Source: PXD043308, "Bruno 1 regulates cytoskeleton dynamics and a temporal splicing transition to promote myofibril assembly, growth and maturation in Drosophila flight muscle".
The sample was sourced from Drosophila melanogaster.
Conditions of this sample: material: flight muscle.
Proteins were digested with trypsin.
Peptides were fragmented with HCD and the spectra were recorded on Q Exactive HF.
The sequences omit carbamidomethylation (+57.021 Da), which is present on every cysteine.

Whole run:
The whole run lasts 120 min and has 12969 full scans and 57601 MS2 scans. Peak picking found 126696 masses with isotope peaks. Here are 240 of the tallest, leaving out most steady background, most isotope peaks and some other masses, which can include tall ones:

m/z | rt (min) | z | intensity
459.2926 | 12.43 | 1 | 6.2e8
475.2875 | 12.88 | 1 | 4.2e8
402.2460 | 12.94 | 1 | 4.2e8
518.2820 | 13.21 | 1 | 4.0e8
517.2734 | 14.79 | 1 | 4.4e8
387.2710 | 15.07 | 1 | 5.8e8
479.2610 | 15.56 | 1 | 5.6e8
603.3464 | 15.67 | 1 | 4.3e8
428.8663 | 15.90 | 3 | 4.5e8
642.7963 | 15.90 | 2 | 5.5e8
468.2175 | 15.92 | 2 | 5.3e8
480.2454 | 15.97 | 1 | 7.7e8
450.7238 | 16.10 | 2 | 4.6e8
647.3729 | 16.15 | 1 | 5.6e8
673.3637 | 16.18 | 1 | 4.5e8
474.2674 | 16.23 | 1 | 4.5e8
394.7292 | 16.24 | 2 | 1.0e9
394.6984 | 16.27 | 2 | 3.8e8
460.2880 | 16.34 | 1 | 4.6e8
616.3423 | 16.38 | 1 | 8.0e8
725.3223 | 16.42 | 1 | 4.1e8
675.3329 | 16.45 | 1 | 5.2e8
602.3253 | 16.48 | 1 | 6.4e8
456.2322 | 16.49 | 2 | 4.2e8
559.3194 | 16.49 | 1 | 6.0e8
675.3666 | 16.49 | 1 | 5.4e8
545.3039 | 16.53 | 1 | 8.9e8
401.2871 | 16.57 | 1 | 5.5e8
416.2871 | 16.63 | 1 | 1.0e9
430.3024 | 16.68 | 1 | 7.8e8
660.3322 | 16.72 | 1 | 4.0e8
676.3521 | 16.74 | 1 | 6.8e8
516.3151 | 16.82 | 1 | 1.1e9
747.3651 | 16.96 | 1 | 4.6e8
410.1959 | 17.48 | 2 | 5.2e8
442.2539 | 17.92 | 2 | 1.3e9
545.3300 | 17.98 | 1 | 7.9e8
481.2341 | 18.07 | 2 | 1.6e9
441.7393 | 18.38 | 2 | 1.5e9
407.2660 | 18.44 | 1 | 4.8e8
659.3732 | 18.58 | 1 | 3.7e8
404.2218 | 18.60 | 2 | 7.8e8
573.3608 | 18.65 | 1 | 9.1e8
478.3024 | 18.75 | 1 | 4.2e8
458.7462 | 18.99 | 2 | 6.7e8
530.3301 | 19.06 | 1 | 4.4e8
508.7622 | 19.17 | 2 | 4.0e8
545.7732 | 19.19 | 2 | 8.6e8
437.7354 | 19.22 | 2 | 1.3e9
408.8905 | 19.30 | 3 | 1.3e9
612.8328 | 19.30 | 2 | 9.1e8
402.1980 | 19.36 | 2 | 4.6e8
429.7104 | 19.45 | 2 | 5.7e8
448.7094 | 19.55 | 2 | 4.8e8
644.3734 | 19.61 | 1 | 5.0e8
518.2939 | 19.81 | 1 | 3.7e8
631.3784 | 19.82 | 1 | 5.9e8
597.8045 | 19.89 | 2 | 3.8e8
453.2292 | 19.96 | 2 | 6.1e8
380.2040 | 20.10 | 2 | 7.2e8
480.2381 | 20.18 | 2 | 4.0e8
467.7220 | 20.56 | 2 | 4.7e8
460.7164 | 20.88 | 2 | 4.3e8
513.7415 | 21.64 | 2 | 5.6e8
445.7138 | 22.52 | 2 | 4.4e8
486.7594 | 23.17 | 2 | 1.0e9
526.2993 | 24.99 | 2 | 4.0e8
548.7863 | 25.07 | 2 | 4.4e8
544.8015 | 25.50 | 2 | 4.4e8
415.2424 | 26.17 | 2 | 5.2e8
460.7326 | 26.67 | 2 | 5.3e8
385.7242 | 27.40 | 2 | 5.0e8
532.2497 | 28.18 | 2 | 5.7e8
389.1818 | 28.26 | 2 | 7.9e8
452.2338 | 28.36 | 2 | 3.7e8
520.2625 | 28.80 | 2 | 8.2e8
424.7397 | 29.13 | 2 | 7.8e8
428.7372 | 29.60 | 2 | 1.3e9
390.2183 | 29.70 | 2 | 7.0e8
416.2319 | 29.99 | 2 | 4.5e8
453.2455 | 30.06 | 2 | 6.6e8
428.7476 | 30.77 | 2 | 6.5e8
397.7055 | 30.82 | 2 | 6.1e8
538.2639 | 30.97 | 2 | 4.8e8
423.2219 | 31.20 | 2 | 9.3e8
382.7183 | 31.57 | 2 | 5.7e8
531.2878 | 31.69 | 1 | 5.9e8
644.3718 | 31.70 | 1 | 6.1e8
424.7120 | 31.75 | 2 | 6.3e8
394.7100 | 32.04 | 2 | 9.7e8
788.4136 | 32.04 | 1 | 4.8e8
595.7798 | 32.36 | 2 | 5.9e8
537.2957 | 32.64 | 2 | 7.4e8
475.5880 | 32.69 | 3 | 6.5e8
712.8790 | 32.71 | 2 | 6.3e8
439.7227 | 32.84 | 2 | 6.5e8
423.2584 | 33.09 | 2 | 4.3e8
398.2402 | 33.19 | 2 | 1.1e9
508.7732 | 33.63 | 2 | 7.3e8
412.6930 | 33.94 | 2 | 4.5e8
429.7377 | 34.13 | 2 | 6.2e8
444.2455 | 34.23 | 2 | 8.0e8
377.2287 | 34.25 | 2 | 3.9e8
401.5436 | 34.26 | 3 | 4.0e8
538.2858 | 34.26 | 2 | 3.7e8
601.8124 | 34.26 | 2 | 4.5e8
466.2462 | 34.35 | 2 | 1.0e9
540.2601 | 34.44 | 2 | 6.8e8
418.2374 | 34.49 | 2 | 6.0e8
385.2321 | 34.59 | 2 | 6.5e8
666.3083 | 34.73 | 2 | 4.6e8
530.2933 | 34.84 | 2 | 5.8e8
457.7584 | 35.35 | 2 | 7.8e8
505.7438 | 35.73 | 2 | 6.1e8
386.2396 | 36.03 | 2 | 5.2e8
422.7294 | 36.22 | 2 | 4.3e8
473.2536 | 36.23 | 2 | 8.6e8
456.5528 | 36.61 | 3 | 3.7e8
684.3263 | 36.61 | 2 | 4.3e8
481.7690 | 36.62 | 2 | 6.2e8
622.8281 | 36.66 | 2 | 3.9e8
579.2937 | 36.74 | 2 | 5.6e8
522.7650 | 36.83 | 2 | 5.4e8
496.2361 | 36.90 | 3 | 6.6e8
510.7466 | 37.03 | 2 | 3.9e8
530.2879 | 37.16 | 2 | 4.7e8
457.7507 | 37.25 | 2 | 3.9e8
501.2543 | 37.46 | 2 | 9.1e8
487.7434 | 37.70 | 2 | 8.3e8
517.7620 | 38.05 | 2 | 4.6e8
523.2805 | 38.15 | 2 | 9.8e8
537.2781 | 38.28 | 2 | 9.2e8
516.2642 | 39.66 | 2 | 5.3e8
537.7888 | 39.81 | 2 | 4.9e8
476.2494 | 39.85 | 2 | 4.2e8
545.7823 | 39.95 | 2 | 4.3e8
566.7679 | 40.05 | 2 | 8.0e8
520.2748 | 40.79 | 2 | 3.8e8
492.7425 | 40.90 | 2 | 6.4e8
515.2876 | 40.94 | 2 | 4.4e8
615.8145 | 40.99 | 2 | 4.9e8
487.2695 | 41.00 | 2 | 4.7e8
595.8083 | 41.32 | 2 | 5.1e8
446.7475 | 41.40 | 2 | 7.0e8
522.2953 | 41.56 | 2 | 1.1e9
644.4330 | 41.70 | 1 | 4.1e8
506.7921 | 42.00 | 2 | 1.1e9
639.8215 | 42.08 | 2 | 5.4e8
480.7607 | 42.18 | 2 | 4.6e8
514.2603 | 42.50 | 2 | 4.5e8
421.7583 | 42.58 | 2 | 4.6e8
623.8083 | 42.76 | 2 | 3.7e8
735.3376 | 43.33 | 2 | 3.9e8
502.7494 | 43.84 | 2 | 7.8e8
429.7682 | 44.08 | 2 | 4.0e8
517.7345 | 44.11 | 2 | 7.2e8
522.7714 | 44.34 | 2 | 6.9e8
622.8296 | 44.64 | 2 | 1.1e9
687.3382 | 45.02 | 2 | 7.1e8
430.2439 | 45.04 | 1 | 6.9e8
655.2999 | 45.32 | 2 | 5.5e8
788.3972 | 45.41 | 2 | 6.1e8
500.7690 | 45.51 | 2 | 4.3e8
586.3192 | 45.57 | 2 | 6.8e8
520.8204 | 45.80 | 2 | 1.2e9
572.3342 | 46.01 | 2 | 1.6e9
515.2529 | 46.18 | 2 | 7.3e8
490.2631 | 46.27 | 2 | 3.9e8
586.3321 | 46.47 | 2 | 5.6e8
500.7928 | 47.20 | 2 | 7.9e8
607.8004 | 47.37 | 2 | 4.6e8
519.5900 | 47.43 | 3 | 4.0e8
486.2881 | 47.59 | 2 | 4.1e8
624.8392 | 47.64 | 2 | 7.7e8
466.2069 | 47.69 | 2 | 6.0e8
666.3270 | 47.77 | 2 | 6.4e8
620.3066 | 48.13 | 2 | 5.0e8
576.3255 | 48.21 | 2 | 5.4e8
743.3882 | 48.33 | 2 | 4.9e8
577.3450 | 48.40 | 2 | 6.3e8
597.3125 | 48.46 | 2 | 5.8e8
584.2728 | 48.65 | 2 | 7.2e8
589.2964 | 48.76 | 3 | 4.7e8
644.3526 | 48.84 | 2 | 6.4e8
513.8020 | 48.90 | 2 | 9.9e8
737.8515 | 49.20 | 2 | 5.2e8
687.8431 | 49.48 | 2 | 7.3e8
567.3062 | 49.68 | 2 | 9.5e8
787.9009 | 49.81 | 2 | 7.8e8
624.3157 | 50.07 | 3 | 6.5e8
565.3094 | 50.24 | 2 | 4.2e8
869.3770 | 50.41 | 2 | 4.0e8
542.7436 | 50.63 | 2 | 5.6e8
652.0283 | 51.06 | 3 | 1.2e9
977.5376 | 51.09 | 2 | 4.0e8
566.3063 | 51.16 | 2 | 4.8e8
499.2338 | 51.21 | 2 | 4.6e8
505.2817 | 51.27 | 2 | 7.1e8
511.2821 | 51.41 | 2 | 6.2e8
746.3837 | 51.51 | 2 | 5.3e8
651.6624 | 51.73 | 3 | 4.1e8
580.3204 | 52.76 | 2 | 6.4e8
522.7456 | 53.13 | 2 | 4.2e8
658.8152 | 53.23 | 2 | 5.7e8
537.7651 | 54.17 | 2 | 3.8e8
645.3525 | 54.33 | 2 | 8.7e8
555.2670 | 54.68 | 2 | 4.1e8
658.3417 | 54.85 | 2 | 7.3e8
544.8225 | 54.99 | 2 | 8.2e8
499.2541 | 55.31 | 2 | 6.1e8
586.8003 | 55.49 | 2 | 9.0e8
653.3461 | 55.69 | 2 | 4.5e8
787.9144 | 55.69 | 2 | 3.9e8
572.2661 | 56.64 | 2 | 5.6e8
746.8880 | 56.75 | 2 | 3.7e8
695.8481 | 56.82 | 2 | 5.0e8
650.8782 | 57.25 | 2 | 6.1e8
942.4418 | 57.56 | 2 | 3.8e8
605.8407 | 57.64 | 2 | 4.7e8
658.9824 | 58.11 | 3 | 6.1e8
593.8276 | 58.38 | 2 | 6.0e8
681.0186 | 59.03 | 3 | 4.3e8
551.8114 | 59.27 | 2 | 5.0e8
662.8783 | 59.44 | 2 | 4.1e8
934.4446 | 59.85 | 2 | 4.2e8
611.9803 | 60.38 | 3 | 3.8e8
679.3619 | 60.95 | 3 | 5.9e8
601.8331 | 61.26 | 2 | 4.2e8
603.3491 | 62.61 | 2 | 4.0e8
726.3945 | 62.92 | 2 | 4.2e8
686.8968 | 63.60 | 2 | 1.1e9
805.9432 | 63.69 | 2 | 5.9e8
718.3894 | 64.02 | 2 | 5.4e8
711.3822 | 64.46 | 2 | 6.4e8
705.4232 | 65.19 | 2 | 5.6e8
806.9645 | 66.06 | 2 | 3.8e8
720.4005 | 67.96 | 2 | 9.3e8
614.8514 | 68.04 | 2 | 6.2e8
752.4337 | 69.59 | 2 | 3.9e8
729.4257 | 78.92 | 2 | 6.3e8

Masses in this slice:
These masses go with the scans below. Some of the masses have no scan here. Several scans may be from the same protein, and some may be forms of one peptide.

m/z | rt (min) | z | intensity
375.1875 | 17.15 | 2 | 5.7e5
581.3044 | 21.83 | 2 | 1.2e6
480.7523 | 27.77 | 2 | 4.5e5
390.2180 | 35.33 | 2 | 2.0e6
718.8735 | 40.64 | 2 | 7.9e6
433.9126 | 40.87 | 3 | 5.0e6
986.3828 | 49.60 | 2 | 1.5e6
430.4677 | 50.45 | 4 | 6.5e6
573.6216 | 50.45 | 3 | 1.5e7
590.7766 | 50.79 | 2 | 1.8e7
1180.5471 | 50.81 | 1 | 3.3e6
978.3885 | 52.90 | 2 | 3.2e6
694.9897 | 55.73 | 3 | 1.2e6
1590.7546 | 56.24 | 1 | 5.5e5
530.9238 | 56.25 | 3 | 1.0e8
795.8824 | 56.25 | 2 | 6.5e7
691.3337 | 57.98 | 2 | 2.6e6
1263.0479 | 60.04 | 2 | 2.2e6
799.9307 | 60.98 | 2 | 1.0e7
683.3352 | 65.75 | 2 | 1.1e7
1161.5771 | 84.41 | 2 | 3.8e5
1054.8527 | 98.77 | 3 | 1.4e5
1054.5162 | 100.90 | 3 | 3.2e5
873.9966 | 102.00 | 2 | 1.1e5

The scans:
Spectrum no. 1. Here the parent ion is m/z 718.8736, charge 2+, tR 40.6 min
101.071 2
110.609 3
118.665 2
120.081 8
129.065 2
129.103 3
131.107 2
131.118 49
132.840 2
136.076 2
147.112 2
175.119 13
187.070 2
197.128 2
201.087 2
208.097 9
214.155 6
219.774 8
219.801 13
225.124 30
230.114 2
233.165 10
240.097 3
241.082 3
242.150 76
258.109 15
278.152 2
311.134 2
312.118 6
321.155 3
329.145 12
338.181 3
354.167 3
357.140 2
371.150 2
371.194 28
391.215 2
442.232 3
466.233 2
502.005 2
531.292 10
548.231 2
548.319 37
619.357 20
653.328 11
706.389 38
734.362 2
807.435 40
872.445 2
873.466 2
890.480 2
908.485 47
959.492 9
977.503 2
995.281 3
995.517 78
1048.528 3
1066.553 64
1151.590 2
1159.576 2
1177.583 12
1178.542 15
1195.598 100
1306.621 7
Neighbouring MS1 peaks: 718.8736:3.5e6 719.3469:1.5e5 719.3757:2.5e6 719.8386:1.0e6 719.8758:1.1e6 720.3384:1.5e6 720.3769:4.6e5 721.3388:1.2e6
Top candidate: LQEASTTSAPIYR
P(correct): 0.99
Source protein: Uncharacterized protein (Dmel\CG15386, Q9VQ88)
Assignments:
  175.119 y1
  338.181 y2
  548.319 y4
  619.357 y5
  706.389 y6
  807.435 y7
  908.485 y8
  995.517 y9
  1066.553 y10
  1195.598 y11
  242.150 b2
  371.194 b3
  442.232 b4
  321.155 y2-NH3
  531.292 y4-NH3
  890.480 y8-H2O
  977.503 y9-H2O
  1177.583 y11-H2O
  1306.621 y12-NH3
  653.328 y12-H2O 2+
  225.124 b2-NH3
  354.167 b3-NH3
  214.155 a2
  201.087 EA internal
  230.114 QE-CO internal
  240.097 QE-H2O internal
  258.109 QE internal
  311.134 QEA-H2O internal
  329.145 QEA internal
  101.071 immonium Q
  136.076 immonium Y

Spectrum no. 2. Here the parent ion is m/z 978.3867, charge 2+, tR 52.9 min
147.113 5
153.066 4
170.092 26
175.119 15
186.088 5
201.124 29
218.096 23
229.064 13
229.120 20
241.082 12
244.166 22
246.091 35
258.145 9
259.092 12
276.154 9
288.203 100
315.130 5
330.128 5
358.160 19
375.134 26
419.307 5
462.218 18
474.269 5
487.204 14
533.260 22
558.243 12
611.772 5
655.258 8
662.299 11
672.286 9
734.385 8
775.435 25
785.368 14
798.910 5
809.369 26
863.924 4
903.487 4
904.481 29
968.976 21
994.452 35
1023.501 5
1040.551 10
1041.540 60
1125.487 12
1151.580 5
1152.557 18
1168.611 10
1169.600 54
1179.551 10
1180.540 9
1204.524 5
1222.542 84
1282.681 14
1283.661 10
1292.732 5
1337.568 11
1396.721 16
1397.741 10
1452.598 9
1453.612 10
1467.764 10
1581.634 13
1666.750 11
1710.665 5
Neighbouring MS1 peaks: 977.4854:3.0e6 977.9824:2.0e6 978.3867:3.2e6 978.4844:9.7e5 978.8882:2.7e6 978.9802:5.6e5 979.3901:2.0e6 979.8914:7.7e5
Top candidate: NMEEDDPMGQFEAGEEK
P(correct): 0.99
Source protein: Uncharacterized protein, isoform E (CG17041, B7YZE5)
Assignments:
  147.113 y1
  276.154 y2
  462.218 y4
  533.260 y5
  662.299 y6
  809.369 y7
  994.452 y9
  1125.487 y10
  1222.542 y11
  611.772 y11 2+
  1337.568 y12
  1452.598 y13
  1581.634 y14
  1710.665 y15
  246.091 b2
  375.134 b3
  258.145 y2-H2O
  1204.524 y11-H2O
  229.064 b2-NH3
  218.096 a2
  1453.612 y13 isotope
Looks chimeric with: DLEEANIQHESTLANLR, charge 2, m/z 976.98; its peaks: y1 175.119, b2 229.120, y2 288.203, b3 358.160, b4 487.204, b5 558.243, b6 672.286, b7 785.368, y8 903.487, y9 1040.551, y10 1168.611

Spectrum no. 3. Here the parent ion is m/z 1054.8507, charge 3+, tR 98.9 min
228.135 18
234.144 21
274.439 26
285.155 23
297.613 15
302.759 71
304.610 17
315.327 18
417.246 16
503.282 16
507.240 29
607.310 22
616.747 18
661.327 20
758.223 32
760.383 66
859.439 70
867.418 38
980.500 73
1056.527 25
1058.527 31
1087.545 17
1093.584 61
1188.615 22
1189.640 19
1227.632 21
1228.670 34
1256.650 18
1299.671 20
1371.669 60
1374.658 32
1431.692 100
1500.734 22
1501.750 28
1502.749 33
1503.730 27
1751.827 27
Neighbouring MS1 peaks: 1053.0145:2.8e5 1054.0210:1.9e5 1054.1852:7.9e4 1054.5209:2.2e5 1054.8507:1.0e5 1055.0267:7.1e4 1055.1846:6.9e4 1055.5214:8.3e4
Top candidate: DISTHAELLIYDWTAGGETEVVVEDIER picked at isotope +2
P(correct): 0.99
Source protein: NADH dehydrogenase [ubiquinone] 1 alpha subcomplex subunit 10, mitochondrial (ND-42, P91929)
Assignments:
  417.246 y3
  661.327 y5
  760.383 y6
  859.439 y7
  1087.545 y9
  1188.615 y10
  1374.658 y12
  1431.692 y13
  1502.749 y14
  867.418 b8
  980.500 b9
  1093.584 b10
  1256.650 b11
  1371.669 b12

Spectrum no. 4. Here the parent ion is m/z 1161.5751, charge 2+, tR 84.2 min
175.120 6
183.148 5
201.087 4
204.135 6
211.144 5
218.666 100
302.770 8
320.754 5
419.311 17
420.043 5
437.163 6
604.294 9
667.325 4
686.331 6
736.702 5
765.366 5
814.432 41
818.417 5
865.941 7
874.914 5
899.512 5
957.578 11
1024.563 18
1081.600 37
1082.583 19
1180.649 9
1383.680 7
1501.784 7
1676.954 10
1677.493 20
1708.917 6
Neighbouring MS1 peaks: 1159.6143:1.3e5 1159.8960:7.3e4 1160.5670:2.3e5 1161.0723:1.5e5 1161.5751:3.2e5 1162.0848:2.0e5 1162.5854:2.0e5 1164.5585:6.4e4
Top candidate: DSYAEFEWLVGPIPIDDGIGK picked at isotope +1
P(correct): 0.90
Source protein: Alpha-mannosidase (LManII, Q8IPB7)
Assignments:
  204.135 y2
  604.294 y6
  814.432 y8
  1024.563 y10
  1081.600 y11
  1180.649 y12
  437.163 b4

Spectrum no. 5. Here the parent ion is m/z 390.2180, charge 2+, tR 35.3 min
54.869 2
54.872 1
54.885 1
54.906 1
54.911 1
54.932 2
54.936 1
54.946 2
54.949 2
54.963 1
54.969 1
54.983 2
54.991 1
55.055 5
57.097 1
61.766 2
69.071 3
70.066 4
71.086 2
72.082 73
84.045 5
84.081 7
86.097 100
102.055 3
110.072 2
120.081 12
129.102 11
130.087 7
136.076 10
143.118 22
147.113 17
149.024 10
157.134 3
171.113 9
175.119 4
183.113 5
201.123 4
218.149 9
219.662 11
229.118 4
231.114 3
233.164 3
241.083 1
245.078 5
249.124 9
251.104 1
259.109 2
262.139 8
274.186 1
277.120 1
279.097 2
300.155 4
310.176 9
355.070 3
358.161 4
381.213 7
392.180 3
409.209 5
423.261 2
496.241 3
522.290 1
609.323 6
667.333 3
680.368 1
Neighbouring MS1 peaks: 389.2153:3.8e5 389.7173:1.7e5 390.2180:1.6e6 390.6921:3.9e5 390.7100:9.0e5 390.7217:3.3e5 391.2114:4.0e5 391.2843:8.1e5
Top candidate: VALDYAK
P(correct): 0.99
Source protein: Alpha-mannosidase (LManII, Q8IPB7)
Assignments:
  147.113 y1
  218.149 y2
  381.213 y3
  496.241 y4
  609.323 y5
  680.368 y6
  171.113 b2
  129.102 y1-H2O
  130.087 y1-NH3
  201.123 y2-NH3
  143.118 a2
  229.118 LD internal
  251.104 DY-CO internal
  279.097 DY internal
  300.155 ALD internal
  392.180 LDY internal
  72.082 immonium V
  84.081 immonium K-NH3
  86.097 immonium L/I
  136.076 immonium Y

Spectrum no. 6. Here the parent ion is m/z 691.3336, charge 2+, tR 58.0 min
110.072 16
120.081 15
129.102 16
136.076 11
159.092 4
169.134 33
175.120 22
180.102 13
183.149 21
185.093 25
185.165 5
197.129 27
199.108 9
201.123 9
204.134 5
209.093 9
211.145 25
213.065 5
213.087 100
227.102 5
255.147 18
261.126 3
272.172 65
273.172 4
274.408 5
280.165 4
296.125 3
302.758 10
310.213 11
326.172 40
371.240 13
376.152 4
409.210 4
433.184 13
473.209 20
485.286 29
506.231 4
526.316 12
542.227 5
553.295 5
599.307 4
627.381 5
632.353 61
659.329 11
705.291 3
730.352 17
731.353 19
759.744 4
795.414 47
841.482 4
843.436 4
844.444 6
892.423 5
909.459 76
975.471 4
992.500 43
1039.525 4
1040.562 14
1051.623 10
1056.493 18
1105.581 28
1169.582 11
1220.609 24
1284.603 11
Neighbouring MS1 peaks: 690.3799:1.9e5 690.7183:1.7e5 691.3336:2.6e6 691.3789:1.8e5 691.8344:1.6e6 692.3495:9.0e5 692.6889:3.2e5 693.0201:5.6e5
Top candidate: PDLM[Oxidation]NYFNVPR
P(correct): 0.99
Source protein: NADH dehydrogenase [ubiquinone] 1 alpha subcomplex subunit 10, mitochondrial (ND-42, P91929)
Assignments:
  175.120 y1
  272.172 y2
  371.240 y3
  485.286 y4
  632.353 y5
  795.414 y6
  909.459 y7
  1056.493 y8
  1169.582 y9
  1284.603 y10
  213.087 b2
  326.172 b3
  473.209 b4
  255.147 y2-NH3
  892.423 y7-NH3
  992.500 y8-CH4SO
  1105.581 y9-CH4SO
  1220.609 y10-CH4SO
  409.210 b4-CH4SO
  185.093 a2
  659.329 parent-CH4SO 2+
  169.134 VP-CO internal
  197.129 VP internal
  261.126 LM[Oxidation] internal
  376.152 DLM[Oxidation] internal
  120.081 immonium F
  136.076 immonium Y

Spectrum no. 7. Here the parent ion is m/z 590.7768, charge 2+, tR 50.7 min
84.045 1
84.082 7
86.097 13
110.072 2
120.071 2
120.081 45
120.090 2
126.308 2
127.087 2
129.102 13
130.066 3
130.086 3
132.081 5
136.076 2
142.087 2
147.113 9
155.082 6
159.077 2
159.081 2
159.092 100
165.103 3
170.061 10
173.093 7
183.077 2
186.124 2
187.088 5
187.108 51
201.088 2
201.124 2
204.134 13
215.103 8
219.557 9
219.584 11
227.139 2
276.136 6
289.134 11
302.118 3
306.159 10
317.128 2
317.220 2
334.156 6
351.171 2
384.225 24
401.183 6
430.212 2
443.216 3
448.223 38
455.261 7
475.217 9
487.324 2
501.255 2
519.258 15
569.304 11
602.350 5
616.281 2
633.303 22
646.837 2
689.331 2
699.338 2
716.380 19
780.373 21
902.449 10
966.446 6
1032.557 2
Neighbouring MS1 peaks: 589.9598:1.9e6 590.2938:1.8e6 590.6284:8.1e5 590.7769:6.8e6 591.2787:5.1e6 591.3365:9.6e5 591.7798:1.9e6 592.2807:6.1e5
Top candidate: DVWFNAPGM[Oxidation]K
P(correct): 0.98
Source protein: NADH dehydrogenase [ubiquinone] 1 alpha subcomplex subunit 10, mitochondrial (ND-42, P91929)
Assignments:
  147.113 y1
  351.171 y3
  448.223 y4
  519.258 y5
  633.303 y6
  780.373 y7
  966.446 y8
  215.103 b2
  401.183 b3
  129.102 y1-H2O
  130.086 y1-NH3
  276.136 y2-H2O
  384.225 y4-CH4SO
  430.212 y4-H2O
  455.261 y5-CH4SO
  569.304 y6-CH4SO
  616.281 y6-NH3
  902.449 y8-CH4SO
  475.217 y8-NH3 2+
  187.108 a2
  127.087 PG-CO internal
  155.082 PG internal
  302.118 PGM[Oxidation] internal
  306.159 WF-CO internal
  334.156 WF internal
  84.082 immonium K-NH3
  120.081 immonium F
  159.092 immonium W

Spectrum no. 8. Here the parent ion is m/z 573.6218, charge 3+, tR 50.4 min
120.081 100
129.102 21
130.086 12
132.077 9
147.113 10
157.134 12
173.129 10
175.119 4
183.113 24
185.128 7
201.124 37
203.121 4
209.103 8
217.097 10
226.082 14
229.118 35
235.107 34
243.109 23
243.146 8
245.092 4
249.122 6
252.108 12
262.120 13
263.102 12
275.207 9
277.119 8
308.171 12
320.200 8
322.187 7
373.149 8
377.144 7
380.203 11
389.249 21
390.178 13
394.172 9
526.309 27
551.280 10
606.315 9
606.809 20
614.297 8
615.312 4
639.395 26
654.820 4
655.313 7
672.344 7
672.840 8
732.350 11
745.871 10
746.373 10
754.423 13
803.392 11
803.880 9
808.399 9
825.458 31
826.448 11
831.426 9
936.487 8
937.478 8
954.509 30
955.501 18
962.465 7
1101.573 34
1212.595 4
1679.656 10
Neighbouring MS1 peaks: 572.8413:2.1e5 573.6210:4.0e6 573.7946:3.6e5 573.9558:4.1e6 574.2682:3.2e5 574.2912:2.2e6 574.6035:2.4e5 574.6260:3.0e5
Top candidate: IDFNQFEADIHNKK
P(correct): 0.99
Source protein: NADH dehydrogenase [ubiquinone] 1 alpha subcomplex subunit 10, mitochondrial (ND-42, P91929)
Assignments:
  147.113 y1
  275.207 y2
  389.249 y3
  526.309 y4
  639.395 y5
  320.200 y5 2+
  754.423 y6
  825.458 y7
  954.509 y8
  1101.573 y9
  551.280 y9 2+
  615.312 y10 2+
  672.344 y11 2+
  745.871 y12 2+
  803.392 y13 2+
  229.118 b2
  129.102 y1-H2O
  130.086 y1-NH3
  936.487 y8-H2O
  937.478 y8-NH3
  1212.595 y10-NH3
  606.315 y10-H2O 2+
  606.809 y10-NH3 2+
  201.124 a2
  235.107 DF-CO internal
  243.109 NQ internal
  243.146 NK internal
  249.122 FE-CO internal
  252.108 HN internal
  262.120 FN internal
  263.102 DF internal
  277.119 FE internal
  377.144 DFN internal
  380.203 HNK internal
  390.178 FNQ internal
  120.081 immonium F
  672.840 y11 2+ isotope
  746.373 y12 2+ isotope

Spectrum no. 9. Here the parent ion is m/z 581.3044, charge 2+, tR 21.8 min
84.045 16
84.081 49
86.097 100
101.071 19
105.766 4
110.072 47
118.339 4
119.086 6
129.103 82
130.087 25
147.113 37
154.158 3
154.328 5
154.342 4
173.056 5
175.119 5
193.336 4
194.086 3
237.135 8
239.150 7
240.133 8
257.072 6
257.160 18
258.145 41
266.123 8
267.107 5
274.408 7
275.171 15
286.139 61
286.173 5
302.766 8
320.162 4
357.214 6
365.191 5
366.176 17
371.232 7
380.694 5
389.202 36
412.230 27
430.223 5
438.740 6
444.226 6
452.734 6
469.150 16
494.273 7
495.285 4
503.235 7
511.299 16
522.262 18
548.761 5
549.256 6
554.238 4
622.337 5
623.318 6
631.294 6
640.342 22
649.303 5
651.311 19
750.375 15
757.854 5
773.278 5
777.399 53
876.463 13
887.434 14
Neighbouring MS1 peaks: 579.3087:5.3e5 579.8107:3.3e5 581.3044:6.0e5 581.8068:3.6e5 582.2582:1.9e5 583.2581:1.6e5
Top candidate: GDLVHEVHQK
P(correct): 0.99
Source protein: Alpha-mannosidase (LManII, Q8IPB7)
Assignments:
  147.113 y1
  275.171 y2
  412.230 y3
  511.299 y4
  640.342 y5
  777.399 y6
  389.202 y6 2+
  876.463 y7
  438.740 y7 2+
  495.285 y8 2+
  173.056 b2
  286.139 b3
  522.262 b5
  651.311 b6
  750.375 b7
  887.434 b8
  444.226 b8 2+
  129.103 y1-H2O
  130.087 y1-NH3
  257.160 y2-H2O
  494.273 y4-NH3
  622.337 y5-H2O
  623.318 y5-NH3
  380.694 y6-NH3 2+
  430.223 y7-NH3 2+
  258.145 a3
  237.135 VH internal
  266.123 HQ internal
  267.107 HE internal
  365.191 VHQ internal
  366.176 VHE internal
  503.235 HEVH internal
  84.045 immonium E-H2O
  84.081 immonium K-NH3
  86.097 immonium L/I
  101.071 immonium Q
  110.072 immonium H

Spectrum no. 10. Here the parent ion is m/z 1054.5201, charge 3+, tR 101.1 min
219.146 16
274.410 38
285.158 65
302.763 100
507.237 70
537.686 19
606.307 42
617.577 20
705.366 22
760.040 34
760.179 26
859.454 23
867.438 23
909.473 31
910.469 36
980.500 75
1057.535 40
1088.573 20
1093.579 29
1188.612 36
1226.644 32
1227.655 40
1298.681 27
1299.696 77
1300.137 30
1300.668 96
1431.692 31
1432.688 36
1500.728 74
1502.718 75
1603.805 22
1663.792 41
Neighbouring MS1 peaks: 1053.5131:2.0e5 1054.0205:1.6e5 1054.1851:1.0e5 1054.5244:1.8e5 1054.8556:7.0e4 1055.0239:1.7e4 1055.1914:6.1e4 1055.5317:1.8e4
Top candidate: DISTHAELLIYDWTAGGETEVVVEDIER picked at isotope +1
P(correct): 0.90
Source protein: NADH dehydrogenase [ubiquinone] 1 alpha subcomplex subunit 10, mitochondrial (ND-42, P91929)
Assignments:
  859.454 y7
  1188.612 y10
  1431.692 y13
  1502.718 y14
  1603.805 y15
  980.500 b9
  1093.579 b10
  1432.688 y13 isotope

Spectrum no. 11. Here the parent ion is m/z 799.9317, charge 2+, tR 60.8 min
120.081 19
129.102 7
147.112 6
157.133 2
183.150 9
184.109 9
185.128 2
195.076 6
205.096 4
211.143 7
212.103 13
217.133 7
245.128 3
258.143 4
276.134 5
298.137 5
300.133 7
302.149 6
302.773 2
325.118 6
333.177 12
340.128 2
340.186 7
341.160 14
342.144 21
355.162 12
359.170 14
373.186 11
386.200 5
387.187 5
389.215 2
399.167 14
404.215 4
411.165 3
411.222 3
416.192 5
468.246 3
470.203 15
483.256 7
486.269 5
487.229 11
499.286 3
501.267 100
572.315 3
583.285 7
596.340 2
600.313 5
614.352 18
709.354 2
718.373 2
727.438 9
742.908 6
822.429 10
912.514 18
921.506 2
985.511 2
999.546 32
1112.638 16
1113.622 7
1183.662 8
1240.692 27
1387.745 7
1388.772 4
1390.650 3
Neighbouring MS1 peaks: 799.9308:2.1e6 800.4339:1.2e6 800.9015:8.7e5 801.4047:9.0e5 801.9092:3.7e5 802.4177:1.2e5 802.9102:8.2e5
Top candidate: NPFGALSGQILPAGEK
P(correct): 0.90
Assignments:
  147.112 y1
  333.177 y3
  404.215 y4
  501.267 y5
  614.352 y6
  727.438 y7
  912.514 y9
  999.546 y10
  1112.638 y11
  1183.662 y12
  1240.692 y13
  1387.745 y14
  742.908 y15 2+
  212.103 b2
  359.170 b3
  416.192 b4
  487.229 b5
  600.313 b6
  985.511 b10
  129.102 y1-H2O
  258.143 y2-H2O
  386.200 y4-H2O
  387.187 y4-NH3
  483.256 y5-H2O
  596.340 y6-H2O
  195.076 b2-NH3
  341.160 b3-H2O
  342.144 b3-NH3
  399.167 b4-NH3
  470.203 b5-NH3
  583.285 b6-NH3
  184.109 a2
  572.315 a6
  157.133 AL-CO internal
  183.150 LP-CO internal
  185.128 AL internal
  205.096 FG internal
  211.143 LP internal
  217.133 PF-CO internal
  245.128 PF internal
  276.134 FGA internal
  302.149 PFG internal
  355.162 PAGE internal
  373.186 PFGA internal
  389.215 FGAL internal
  486.269 PFGAL internal
  120.081 immonium F

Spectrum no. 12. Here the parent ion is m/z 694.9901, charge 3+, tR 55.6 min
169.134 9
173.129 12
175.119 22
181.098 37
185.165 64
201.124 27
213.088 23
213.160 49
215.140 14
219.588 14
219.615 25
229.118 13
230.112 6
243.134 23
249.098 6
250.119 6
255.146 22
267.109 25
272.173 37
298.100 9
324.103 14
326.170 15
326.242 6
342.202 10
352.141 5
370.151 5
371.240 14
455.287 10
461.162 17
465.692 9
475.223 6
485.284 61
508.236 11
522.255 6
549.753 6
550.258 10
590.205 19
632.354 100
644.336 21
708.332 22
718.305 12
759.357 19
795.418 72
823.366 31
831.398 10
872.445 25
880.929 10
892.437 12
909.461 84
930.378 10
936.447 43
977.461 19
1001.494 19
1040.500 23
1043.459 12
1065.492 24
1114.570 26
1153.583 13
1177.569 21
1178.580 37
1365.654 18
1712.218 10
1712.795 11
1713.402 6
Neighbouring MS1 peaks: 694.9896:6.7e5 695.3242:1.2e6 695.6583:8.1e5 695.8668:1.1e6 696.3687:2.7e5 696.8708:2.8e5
Relative to scan 6, this peptide measures about 701.30 Da heavier. The peaks in common include scan 6's y1, y2, y3, y4, y5, y6 and y7.
Top candidate: YCHEKPDLMNYFNVPR
P(correct): 0.99
Source protein: NADH dehydrogenase [ubiquinone] 1 alpha subcomplex subunit 10, mitochondrial (ND-42, P91929)
Assignments:
  175.119 y1
  272.173 y2
  371.240 y3
  485.284 y4
  632.354 y5
  795.418 y6
  909.461 y7
  1040.500 y8
  1153.583 y9
  1365.654 y11
  324.103 b2
  461.162 b3
  590.205 b4
  718.305 b5
  930.378 b7
  465.692 b7 2+
  1043.459 b8
  255.146 y2-NH3
  892.437 y7-NH3
  201.124 DL-CO internal
  213.088 PD internal
  229.118 DL internal
  249.098 HE-H2O internal
  267.109 HE internal
  298.100 CH internal
  326.170 PDL internal
Looks chimeric with: LVLELDGETVM[Oxidation]R, charge 2, m/z 695.87; its peaks: b2 213.160, b3 326.242, b4 455.287, y6 708.332, y7 823.366, y8 936.447, y9 1065.492, y10 1178.580

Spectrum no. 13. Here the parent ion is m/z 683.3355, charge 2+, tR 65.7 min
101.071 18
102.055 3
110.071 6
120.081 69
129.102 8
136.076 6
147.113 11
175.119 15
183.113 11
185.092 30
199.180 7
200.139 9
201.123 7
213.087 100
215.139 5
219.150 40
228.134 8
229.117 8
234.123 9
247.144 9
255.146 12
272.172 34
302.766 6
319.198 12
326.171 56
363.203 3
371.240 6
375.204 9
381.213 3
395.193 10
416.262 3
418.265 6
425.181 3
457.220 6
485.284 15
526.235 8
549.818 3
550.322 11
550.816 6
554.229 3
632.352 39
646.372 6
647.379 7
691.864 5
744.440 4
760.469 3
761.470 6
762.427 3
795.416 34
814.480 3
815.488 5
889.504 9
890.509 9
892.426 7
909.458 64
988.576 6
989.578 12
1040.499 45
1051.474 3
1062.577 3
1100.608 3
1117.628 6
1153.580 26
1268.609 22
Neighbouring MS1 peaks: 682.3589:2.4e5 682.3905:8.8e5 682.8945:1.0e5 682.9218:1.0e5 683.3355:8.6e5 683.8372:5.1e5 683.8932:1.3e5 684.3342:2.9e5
Relative to scan 6, the neutral mass is about 16.00 Da lighter. Recurring here: scan 6's b3, y1, y2, y3, y4, y5, y6 and y7. Shifted by that mass: scan 6's y8 to 1040.499, y9 to 1153.580, y10 to 1268.609.
Top candidate: PDLMNYFNVPR
P(correct): 0.99
Source protein: NADH dehydrogenase [ubiquinone] 1 alpha subcomplex subunit 10, mitochondrial (ND-42, P91929)
Assignments:
  175.119 y1
  272.172 y2
  371.240 y3
  485.284 y4
  632.352 y5
  795.416 y6
  909.458 y7
  1040.499 y8
  1153.580 y9
  1268.609 y10
  213.087 b2
  326.171 b3
  255.146 y2-NH3
  892.426 y7-NH3
  554.229 b5-NH3
  185.092 a2
  201.123 DL-CO internal
  229.117 DL internal
  425.181 NYF internal
  120.081 immonium F
  136.076 immonium Y

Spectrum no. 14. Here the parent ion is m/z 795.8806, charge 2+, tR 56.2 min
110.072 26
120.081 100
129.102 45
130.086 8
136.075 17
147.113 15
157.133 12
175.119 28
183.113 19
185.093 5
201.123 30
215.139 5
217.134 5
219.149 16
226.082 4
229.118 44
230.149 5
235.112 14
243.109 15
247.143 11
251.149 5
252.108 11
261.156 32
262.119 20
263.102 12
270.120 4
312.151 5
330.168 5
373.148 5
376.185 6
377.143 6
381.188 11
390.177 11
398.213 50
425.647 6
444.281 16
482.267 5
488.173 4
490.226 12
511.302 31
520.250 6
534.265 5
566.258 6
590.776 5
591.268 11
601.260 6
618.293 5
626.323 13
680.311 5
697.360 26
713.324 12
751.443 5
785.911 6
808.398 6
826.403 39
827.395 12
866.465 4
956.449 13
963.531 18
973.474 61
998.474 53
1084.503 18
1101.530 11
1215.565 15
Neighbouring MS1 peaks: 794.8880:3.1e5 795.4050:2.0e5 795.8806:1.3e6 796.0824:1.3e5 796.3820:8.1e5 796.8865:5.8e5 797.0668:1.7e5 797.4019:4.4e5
Compared with scan 8, the neutral mass is about 128.10 Da lighter. Shared peaks include scan 8's b2 and y1. Shifted by that mass: that scan's y3 to 261.156 (y2 here), y4 to 398.213 (y3 here), y5 to 511.302 (y4 here), y6 to 626.323 (y5 here), y7 to 697.360 (y6 here).
Top candidate: IDFNQFEADIHNK
P(correct): 0.99
Source protein: NADH dehydrogenase [ubiquinone] 1 alpha subcomplex subunit 10, mitochondrial (ND-42, P91929)
Assignments:
  147.113 y1
  261.156 y2
  398.213 y3
  511.302 y4
  626.323 y5
  697.360 y6
  826.403 y7
  973.474 y8
  1101.530 y9
  1215.565 y10
  229.118 b2
  376.185 b3
  490.226 b4
  618.293 b5
  129.102 y1-H2O
  130.086 y1-NH3
  381.188 y3-NH3
  808.398 y7-H2O
  956.449 y8-NH3
  1084.503 y9-NH3
  601.260 b5-NH3
  201.123 a2
  243.109 NQ internal
  251.149 IH internal
  252.108 HN internal
  262.119 FN internal
  263.102 DF internal
  377.143 DFN internal
  390.177 FNQ internal
  110.072 immonium H
  120.081 immonium F

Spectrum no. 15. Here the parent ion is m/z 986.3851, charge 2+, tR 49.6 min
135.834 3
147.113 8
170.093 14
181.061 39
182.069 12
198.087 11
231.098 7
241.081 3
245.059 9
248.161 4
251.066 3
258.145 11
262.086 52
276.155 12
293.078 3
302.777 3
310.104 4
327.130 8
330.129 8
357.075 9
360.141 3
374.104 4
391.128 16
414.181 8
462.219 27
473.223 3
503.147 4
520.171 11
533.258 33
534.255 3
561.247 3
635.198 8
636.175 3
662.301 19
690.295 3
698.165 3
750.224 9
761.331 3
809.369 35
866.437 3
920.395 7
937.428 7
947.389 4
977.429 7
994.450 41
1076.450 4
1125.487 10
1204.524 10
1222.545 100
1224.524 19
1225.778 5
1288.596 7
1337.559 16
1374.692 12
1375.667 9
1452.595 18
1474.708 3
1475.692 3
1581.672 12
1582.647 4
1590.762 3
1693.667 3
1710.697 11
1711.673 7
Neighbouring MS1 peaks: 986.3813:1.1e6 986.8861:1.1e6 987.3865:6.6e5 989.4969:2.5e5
Compared with scan 2, this peptide measures about 16.00 Da heavier. Recurring here: scan 2's y5, y6, y7, y9, y10, y11, y12 and y13. Moved by the same mass: scan 2's b2 to 262.086, b3 to 391.128.
Top candidate: NM[Oxidation]EEDDPMGQFEAGEEK
P(correct): 0.99
Source protein: Uncharacterized protein, isoform E (CG17041, B7YZE5)
Assignments:
  147.113 y1
  276.155 y2
  462.219 y4
  533.258 y5
  662.301 y6
  809.369 y7
  937.428 y8
  994.450 y9
  1125.487 y10
  1222.545 y11
  1337.559 y12
  1452.595 y13
  262.086 b2
  391.128 b3
  520.171 b4
  635.198 b5
  750.224 b6
  258.145 y2-H2O
  920.395 y8-NH3
  977.429 y9-NH3
  1204.524 y11-H2O
  1693.667 y15-NH3
  198.087 b2-CH4SO
  245.059 b2-NH3
  327.130 b3-CH4SO
  374.104 b3-NH3
  503.147 b4-NH3
  414.181 PMGQ internal
  561.247 PMGQF internal
  690.295 PMGQFE internal

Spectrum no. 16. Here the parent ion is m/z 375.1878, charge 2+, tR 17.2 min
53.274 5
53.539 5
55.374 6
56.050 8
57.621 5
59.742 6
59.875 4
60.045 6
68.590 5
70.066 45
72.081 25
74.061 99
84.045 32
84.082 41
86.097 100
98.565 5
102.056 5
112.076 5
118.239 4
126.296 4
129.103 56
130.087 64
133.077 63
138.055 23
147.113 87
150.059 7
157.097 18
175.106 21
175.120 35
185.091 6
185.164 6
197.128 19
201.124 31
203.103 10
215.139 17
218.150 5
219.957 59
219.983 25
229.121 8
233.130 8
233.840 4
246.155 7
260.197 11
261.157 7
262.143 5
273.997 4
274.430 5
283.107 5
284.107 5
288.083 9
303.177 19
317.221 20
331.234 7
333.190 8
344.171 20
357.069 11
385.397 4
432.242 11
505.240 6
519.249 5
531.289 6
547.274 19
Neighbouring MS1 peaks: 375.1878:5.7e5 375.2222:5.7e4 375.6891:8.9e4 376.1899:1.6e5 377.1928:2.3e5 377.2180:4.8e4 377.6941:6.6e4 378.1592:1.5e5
Top candidate: TTDDGLK
P(correct): 0.95
Source protein: Heterogeneous nuclear ribonucleoprotein 87F (Hrb87F, P48810)
Assignments:
  147.113 y1
  260.197 y2
  317.221 y3
  432.242 y4
  547.274 y5
  203.103 b2
  129.103 y1-H2O
  130.087 y1-NH3
  185.091 b2-H2O
  74.061 a1
  175.106 a2
  288.083 DDG internal
  84.082 immonium K-NH3
  86.097 immonium L/I

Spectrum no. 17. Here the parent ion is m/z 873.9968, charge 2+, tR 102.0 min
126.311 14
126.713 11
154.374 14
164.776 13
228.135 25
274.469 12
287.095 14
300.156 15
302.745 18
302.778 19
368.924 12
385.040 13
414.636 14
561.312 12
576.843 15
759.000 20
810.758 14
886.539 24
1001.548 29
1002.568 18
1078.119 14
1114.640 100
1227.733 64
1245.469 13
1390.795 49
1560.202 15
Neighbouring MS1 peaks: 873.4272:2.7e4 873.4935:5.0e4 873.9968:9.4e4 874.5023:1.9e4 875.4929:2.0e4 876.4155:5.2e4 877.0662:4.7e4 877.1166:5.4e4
Top candidate: AGVQYIIDSVVEALLR picked at isotope +1
P(correct): 0.90
Source protein: Alpha-mannosidase (LManII, Q8IPB7)
Assignments:
  886.539 y8
  1001.548 y9
  1114.640 y10
  1227.733 y11
  1390.795 y12
  228.135 b3
  300.156 VEA internal

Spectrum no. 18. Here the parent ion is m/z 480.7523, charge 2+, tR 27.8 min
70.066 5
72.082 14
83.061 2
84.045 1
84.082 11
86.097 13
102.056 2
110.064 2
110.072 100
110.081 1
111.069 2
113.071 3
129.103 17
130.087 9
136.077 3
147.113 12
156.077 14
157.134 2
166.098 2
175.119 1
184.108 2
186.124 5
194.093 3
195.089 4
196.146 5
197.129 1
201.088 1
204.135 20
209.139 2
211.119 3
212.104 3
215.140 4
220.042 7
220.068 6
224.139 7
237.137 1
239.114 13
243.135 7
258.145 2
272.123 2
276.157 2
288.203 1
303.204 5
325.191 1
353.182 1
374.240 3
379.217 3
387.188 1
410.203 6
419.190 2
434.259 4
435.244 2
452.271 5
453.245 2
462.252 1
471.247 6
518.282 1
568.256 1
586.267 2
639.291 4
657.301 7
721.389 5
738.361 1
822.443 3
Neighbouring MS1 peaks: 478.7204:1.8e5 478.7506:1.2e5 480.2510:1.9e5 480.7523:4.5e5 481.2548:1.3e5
Top candidate: HTFAEAVGK picked at isotope +1
P(correct): 0.90
Source protein: Isocitric dehydrogenase subunit beta (Idh3b, Q9VD58)
Assignments:
  147.113 y1
  204.135 y2
  303.204 y3
  374.240 y4
  721.389 y7
  822.443 y8
  239.114 b2
  586.267 b5
  657.301 b6
  129.103 y1-H2O
  130.087 y1-NH3
  186.124 y2-H2O
  568.256 b5-H2O
  639.291 b6-H2O
  738.361 b7-H2O
  211.119 a2
  471.247 parent-H2O 2+
  201.088 AE internal
  272.123 AEA internal
  419.190 FAEA internal
  72.082 immonium V
  84.045 immonium E-H2O
  84.082 immonium K-NH3
  102.056 immonium E
  110.072 immonium H

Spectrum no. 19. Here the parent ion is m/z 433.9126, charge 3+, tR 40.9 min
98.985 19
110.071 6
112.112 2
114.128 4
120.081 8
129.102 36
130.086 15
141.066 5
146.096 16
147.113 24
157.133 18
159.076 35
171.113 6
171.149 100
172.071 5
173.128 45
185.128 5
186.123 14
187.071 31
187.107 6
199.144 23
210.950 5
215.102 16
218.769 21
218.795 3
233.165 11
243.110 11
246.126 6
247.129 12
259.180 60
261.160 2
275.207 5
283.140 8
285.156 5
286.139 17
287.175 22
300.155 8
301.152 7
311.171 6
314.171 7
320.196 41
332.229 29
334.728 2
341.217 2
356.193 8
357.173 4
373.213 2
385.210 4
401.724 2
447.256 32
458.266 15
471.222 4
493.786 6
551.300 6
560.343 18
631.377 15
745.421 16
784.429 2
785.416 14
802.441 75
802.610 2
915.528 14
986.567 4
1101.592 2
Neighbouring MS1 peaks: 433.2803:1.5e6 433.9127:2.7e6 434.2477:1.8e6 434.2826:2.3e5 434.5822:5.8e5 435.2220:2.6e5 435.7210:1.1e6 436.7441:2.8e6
Top candidate: none found

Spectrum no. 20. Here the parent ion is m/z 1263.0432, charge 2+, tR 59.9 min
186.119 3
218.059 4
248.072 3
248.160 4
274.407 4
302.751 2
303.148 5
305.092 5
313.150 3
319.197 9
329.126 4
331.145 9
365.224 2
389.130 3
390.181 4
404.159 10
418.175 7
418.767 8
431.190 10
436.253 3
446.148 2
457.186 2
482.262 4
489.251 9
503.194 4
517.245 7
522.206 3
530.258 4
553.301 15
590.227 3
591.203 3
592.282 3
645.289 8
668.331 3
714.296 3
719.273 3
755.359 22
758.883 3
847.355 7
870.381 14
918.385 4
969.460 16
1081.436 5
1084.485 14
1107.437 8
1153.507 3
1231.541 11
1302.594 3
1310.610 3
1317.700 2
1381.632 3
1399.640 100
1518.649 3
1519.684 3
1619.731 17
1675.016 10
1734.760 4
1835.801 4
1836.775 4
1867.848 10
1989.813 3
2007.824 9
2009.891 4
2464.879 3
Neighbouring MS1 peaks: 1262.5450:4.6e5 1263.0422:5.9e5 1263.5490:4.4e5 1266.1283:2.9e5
Top candidate: VSCGIGDTDGYPAFDVDSDAYATK picked at isotope +1
P(correct): 0.99
Source protein: Uncharacterized protein, isoform E (CG17041, B7YZE5)
Assignments:
  248.160 y2
  319.197 y3
  482.262 y4
  553.301 y5
  668.331 y6
  755.359 y7
  870.381 y8
  969.460 y9
  1084.485 y10
  1231.541 y11
  1302.594 y12
  1399.640 y13
  1619.731 y15
  1734.760 y16
  1835.801 y17
  918.385 y17 2+
  2007.824 y19
  404.159 b4
  517.245 b5
  1381.632 y13-H2O
  1989.813 y19-H2O
  329.126 b3-H2O
  1107.437 b11-H2O
  489.251 a5
  218.059 CG internal
  248.072 SC internal
  305.092 SCG internal
  331.145 CGI internal
  389.130 GDTD internal
  418.175 SCGI internal
  431.190 PAFD internal
  530.258 PAFDV internal
  645.289 PAFDVD internal

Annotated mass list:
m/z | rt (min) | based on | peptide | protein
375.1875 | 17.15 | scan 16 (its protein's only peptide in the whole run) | TTDDGLK | Hrb87F (rests on one peptide)
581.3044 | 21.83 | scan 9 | GDLVHEVHQK | LManII
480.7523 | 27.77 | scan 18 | HTFAEAVGK picked at isotope +1 | Idh3b
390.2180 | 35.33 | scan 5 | VALDYAK | LManII
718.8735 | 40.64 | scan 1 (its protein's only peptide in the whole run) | LQEASTTSAPIYR | Uncharacterized protein (Q9VQ88) (rests on one peptide)
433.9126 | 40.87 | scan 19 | unknown | -
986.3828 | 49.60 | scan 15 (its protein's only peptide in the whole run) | NM[Oxidation]EEDDPMGQFEAGEEK | Uncharacterized protein, isoform E (B7YZE5) (rests on one peptide)
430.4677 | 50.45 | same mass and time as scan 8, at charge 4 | IDFNQFEADIHNKK | ND-42
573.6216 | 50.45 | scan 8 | IDFNQFEADIHNKK | ND-42
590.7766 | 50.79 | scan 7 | DVWFNAPGM[Oxidation]K | ND-42
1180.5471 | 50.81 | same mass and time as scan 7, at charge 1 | DVWFNAPGM[Oxidation]K | ND-42
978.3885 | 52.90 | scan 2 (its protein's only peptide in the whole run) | NMEEDDPMGQFEAGEEK | Uncharacterized protein, isoform E (B7YZE5) (rests on one peptide)
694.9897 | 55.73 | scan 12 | YCHEKPDLMNYFNVPR | ND-42
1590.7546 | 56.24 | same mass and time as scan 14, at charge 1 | IDFNQFEADIHNK | ND-42
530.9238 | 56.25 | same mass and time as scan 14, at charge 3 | IDFNQFEADIHNK | ND-42
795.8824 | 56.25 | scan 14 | IDFNQFEADIHNK | ND-42
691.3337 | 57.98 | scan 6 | PDLM[Oxidation]NYFNVPR | ND-42
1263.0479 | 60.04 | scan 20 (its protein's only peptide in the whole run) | VSCGIGDTDGYPAFDVDSDAYATK picked at isotope +1 | Uncharacterized protein, isoform E (B7YZE5) (rests on one peptide)
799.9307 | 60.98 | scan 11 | NPFGALSGQILPAGEK | -
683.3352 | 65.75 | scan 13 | PDLMNYFNVPR | ND-42
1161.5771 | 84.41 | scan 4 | DSYAEFEWLVGPIPIDDGIGK picked at isotope +1 | LManII
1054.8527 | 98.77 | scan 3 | DISTHAELLIYDWTAGGETEVVVEDIER picked at isotope +2 | ND-42
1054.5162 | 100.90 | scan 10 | DISTHAELLIYDWTAGGETEVVVEDIER picked at isotope +1 | ND-42
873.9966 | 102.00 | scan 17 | AGVQYIIDSVVEALLR picked at isotope +1 | LManII

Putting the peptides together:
- Scans 2, 15 and 20: 2 peptides of Uncharacterized protein, isoform E (CG17041, B7YZE5). These scans cover residues 23-46 and 120-136 of its 452 residues.
- Scans 3, 6, 7, 8, 10, 12, 13 and 14: 6 peptides of NADH dehydrogenase [ubiquinone] 1 alpha subcomplex subunit 10, mitochondrial (ND-42, P91929). These scans cover residues 279-320, 339-354 and 372-381 of its 407 residues.
- Scans 4, 5, 9 and 17: 4 peptides of Alpha-mannosidase (LManII, Q8IPB7). These scans cover residues 79-94, 437-443, 679-688 and 703-723 of its 1080 residues.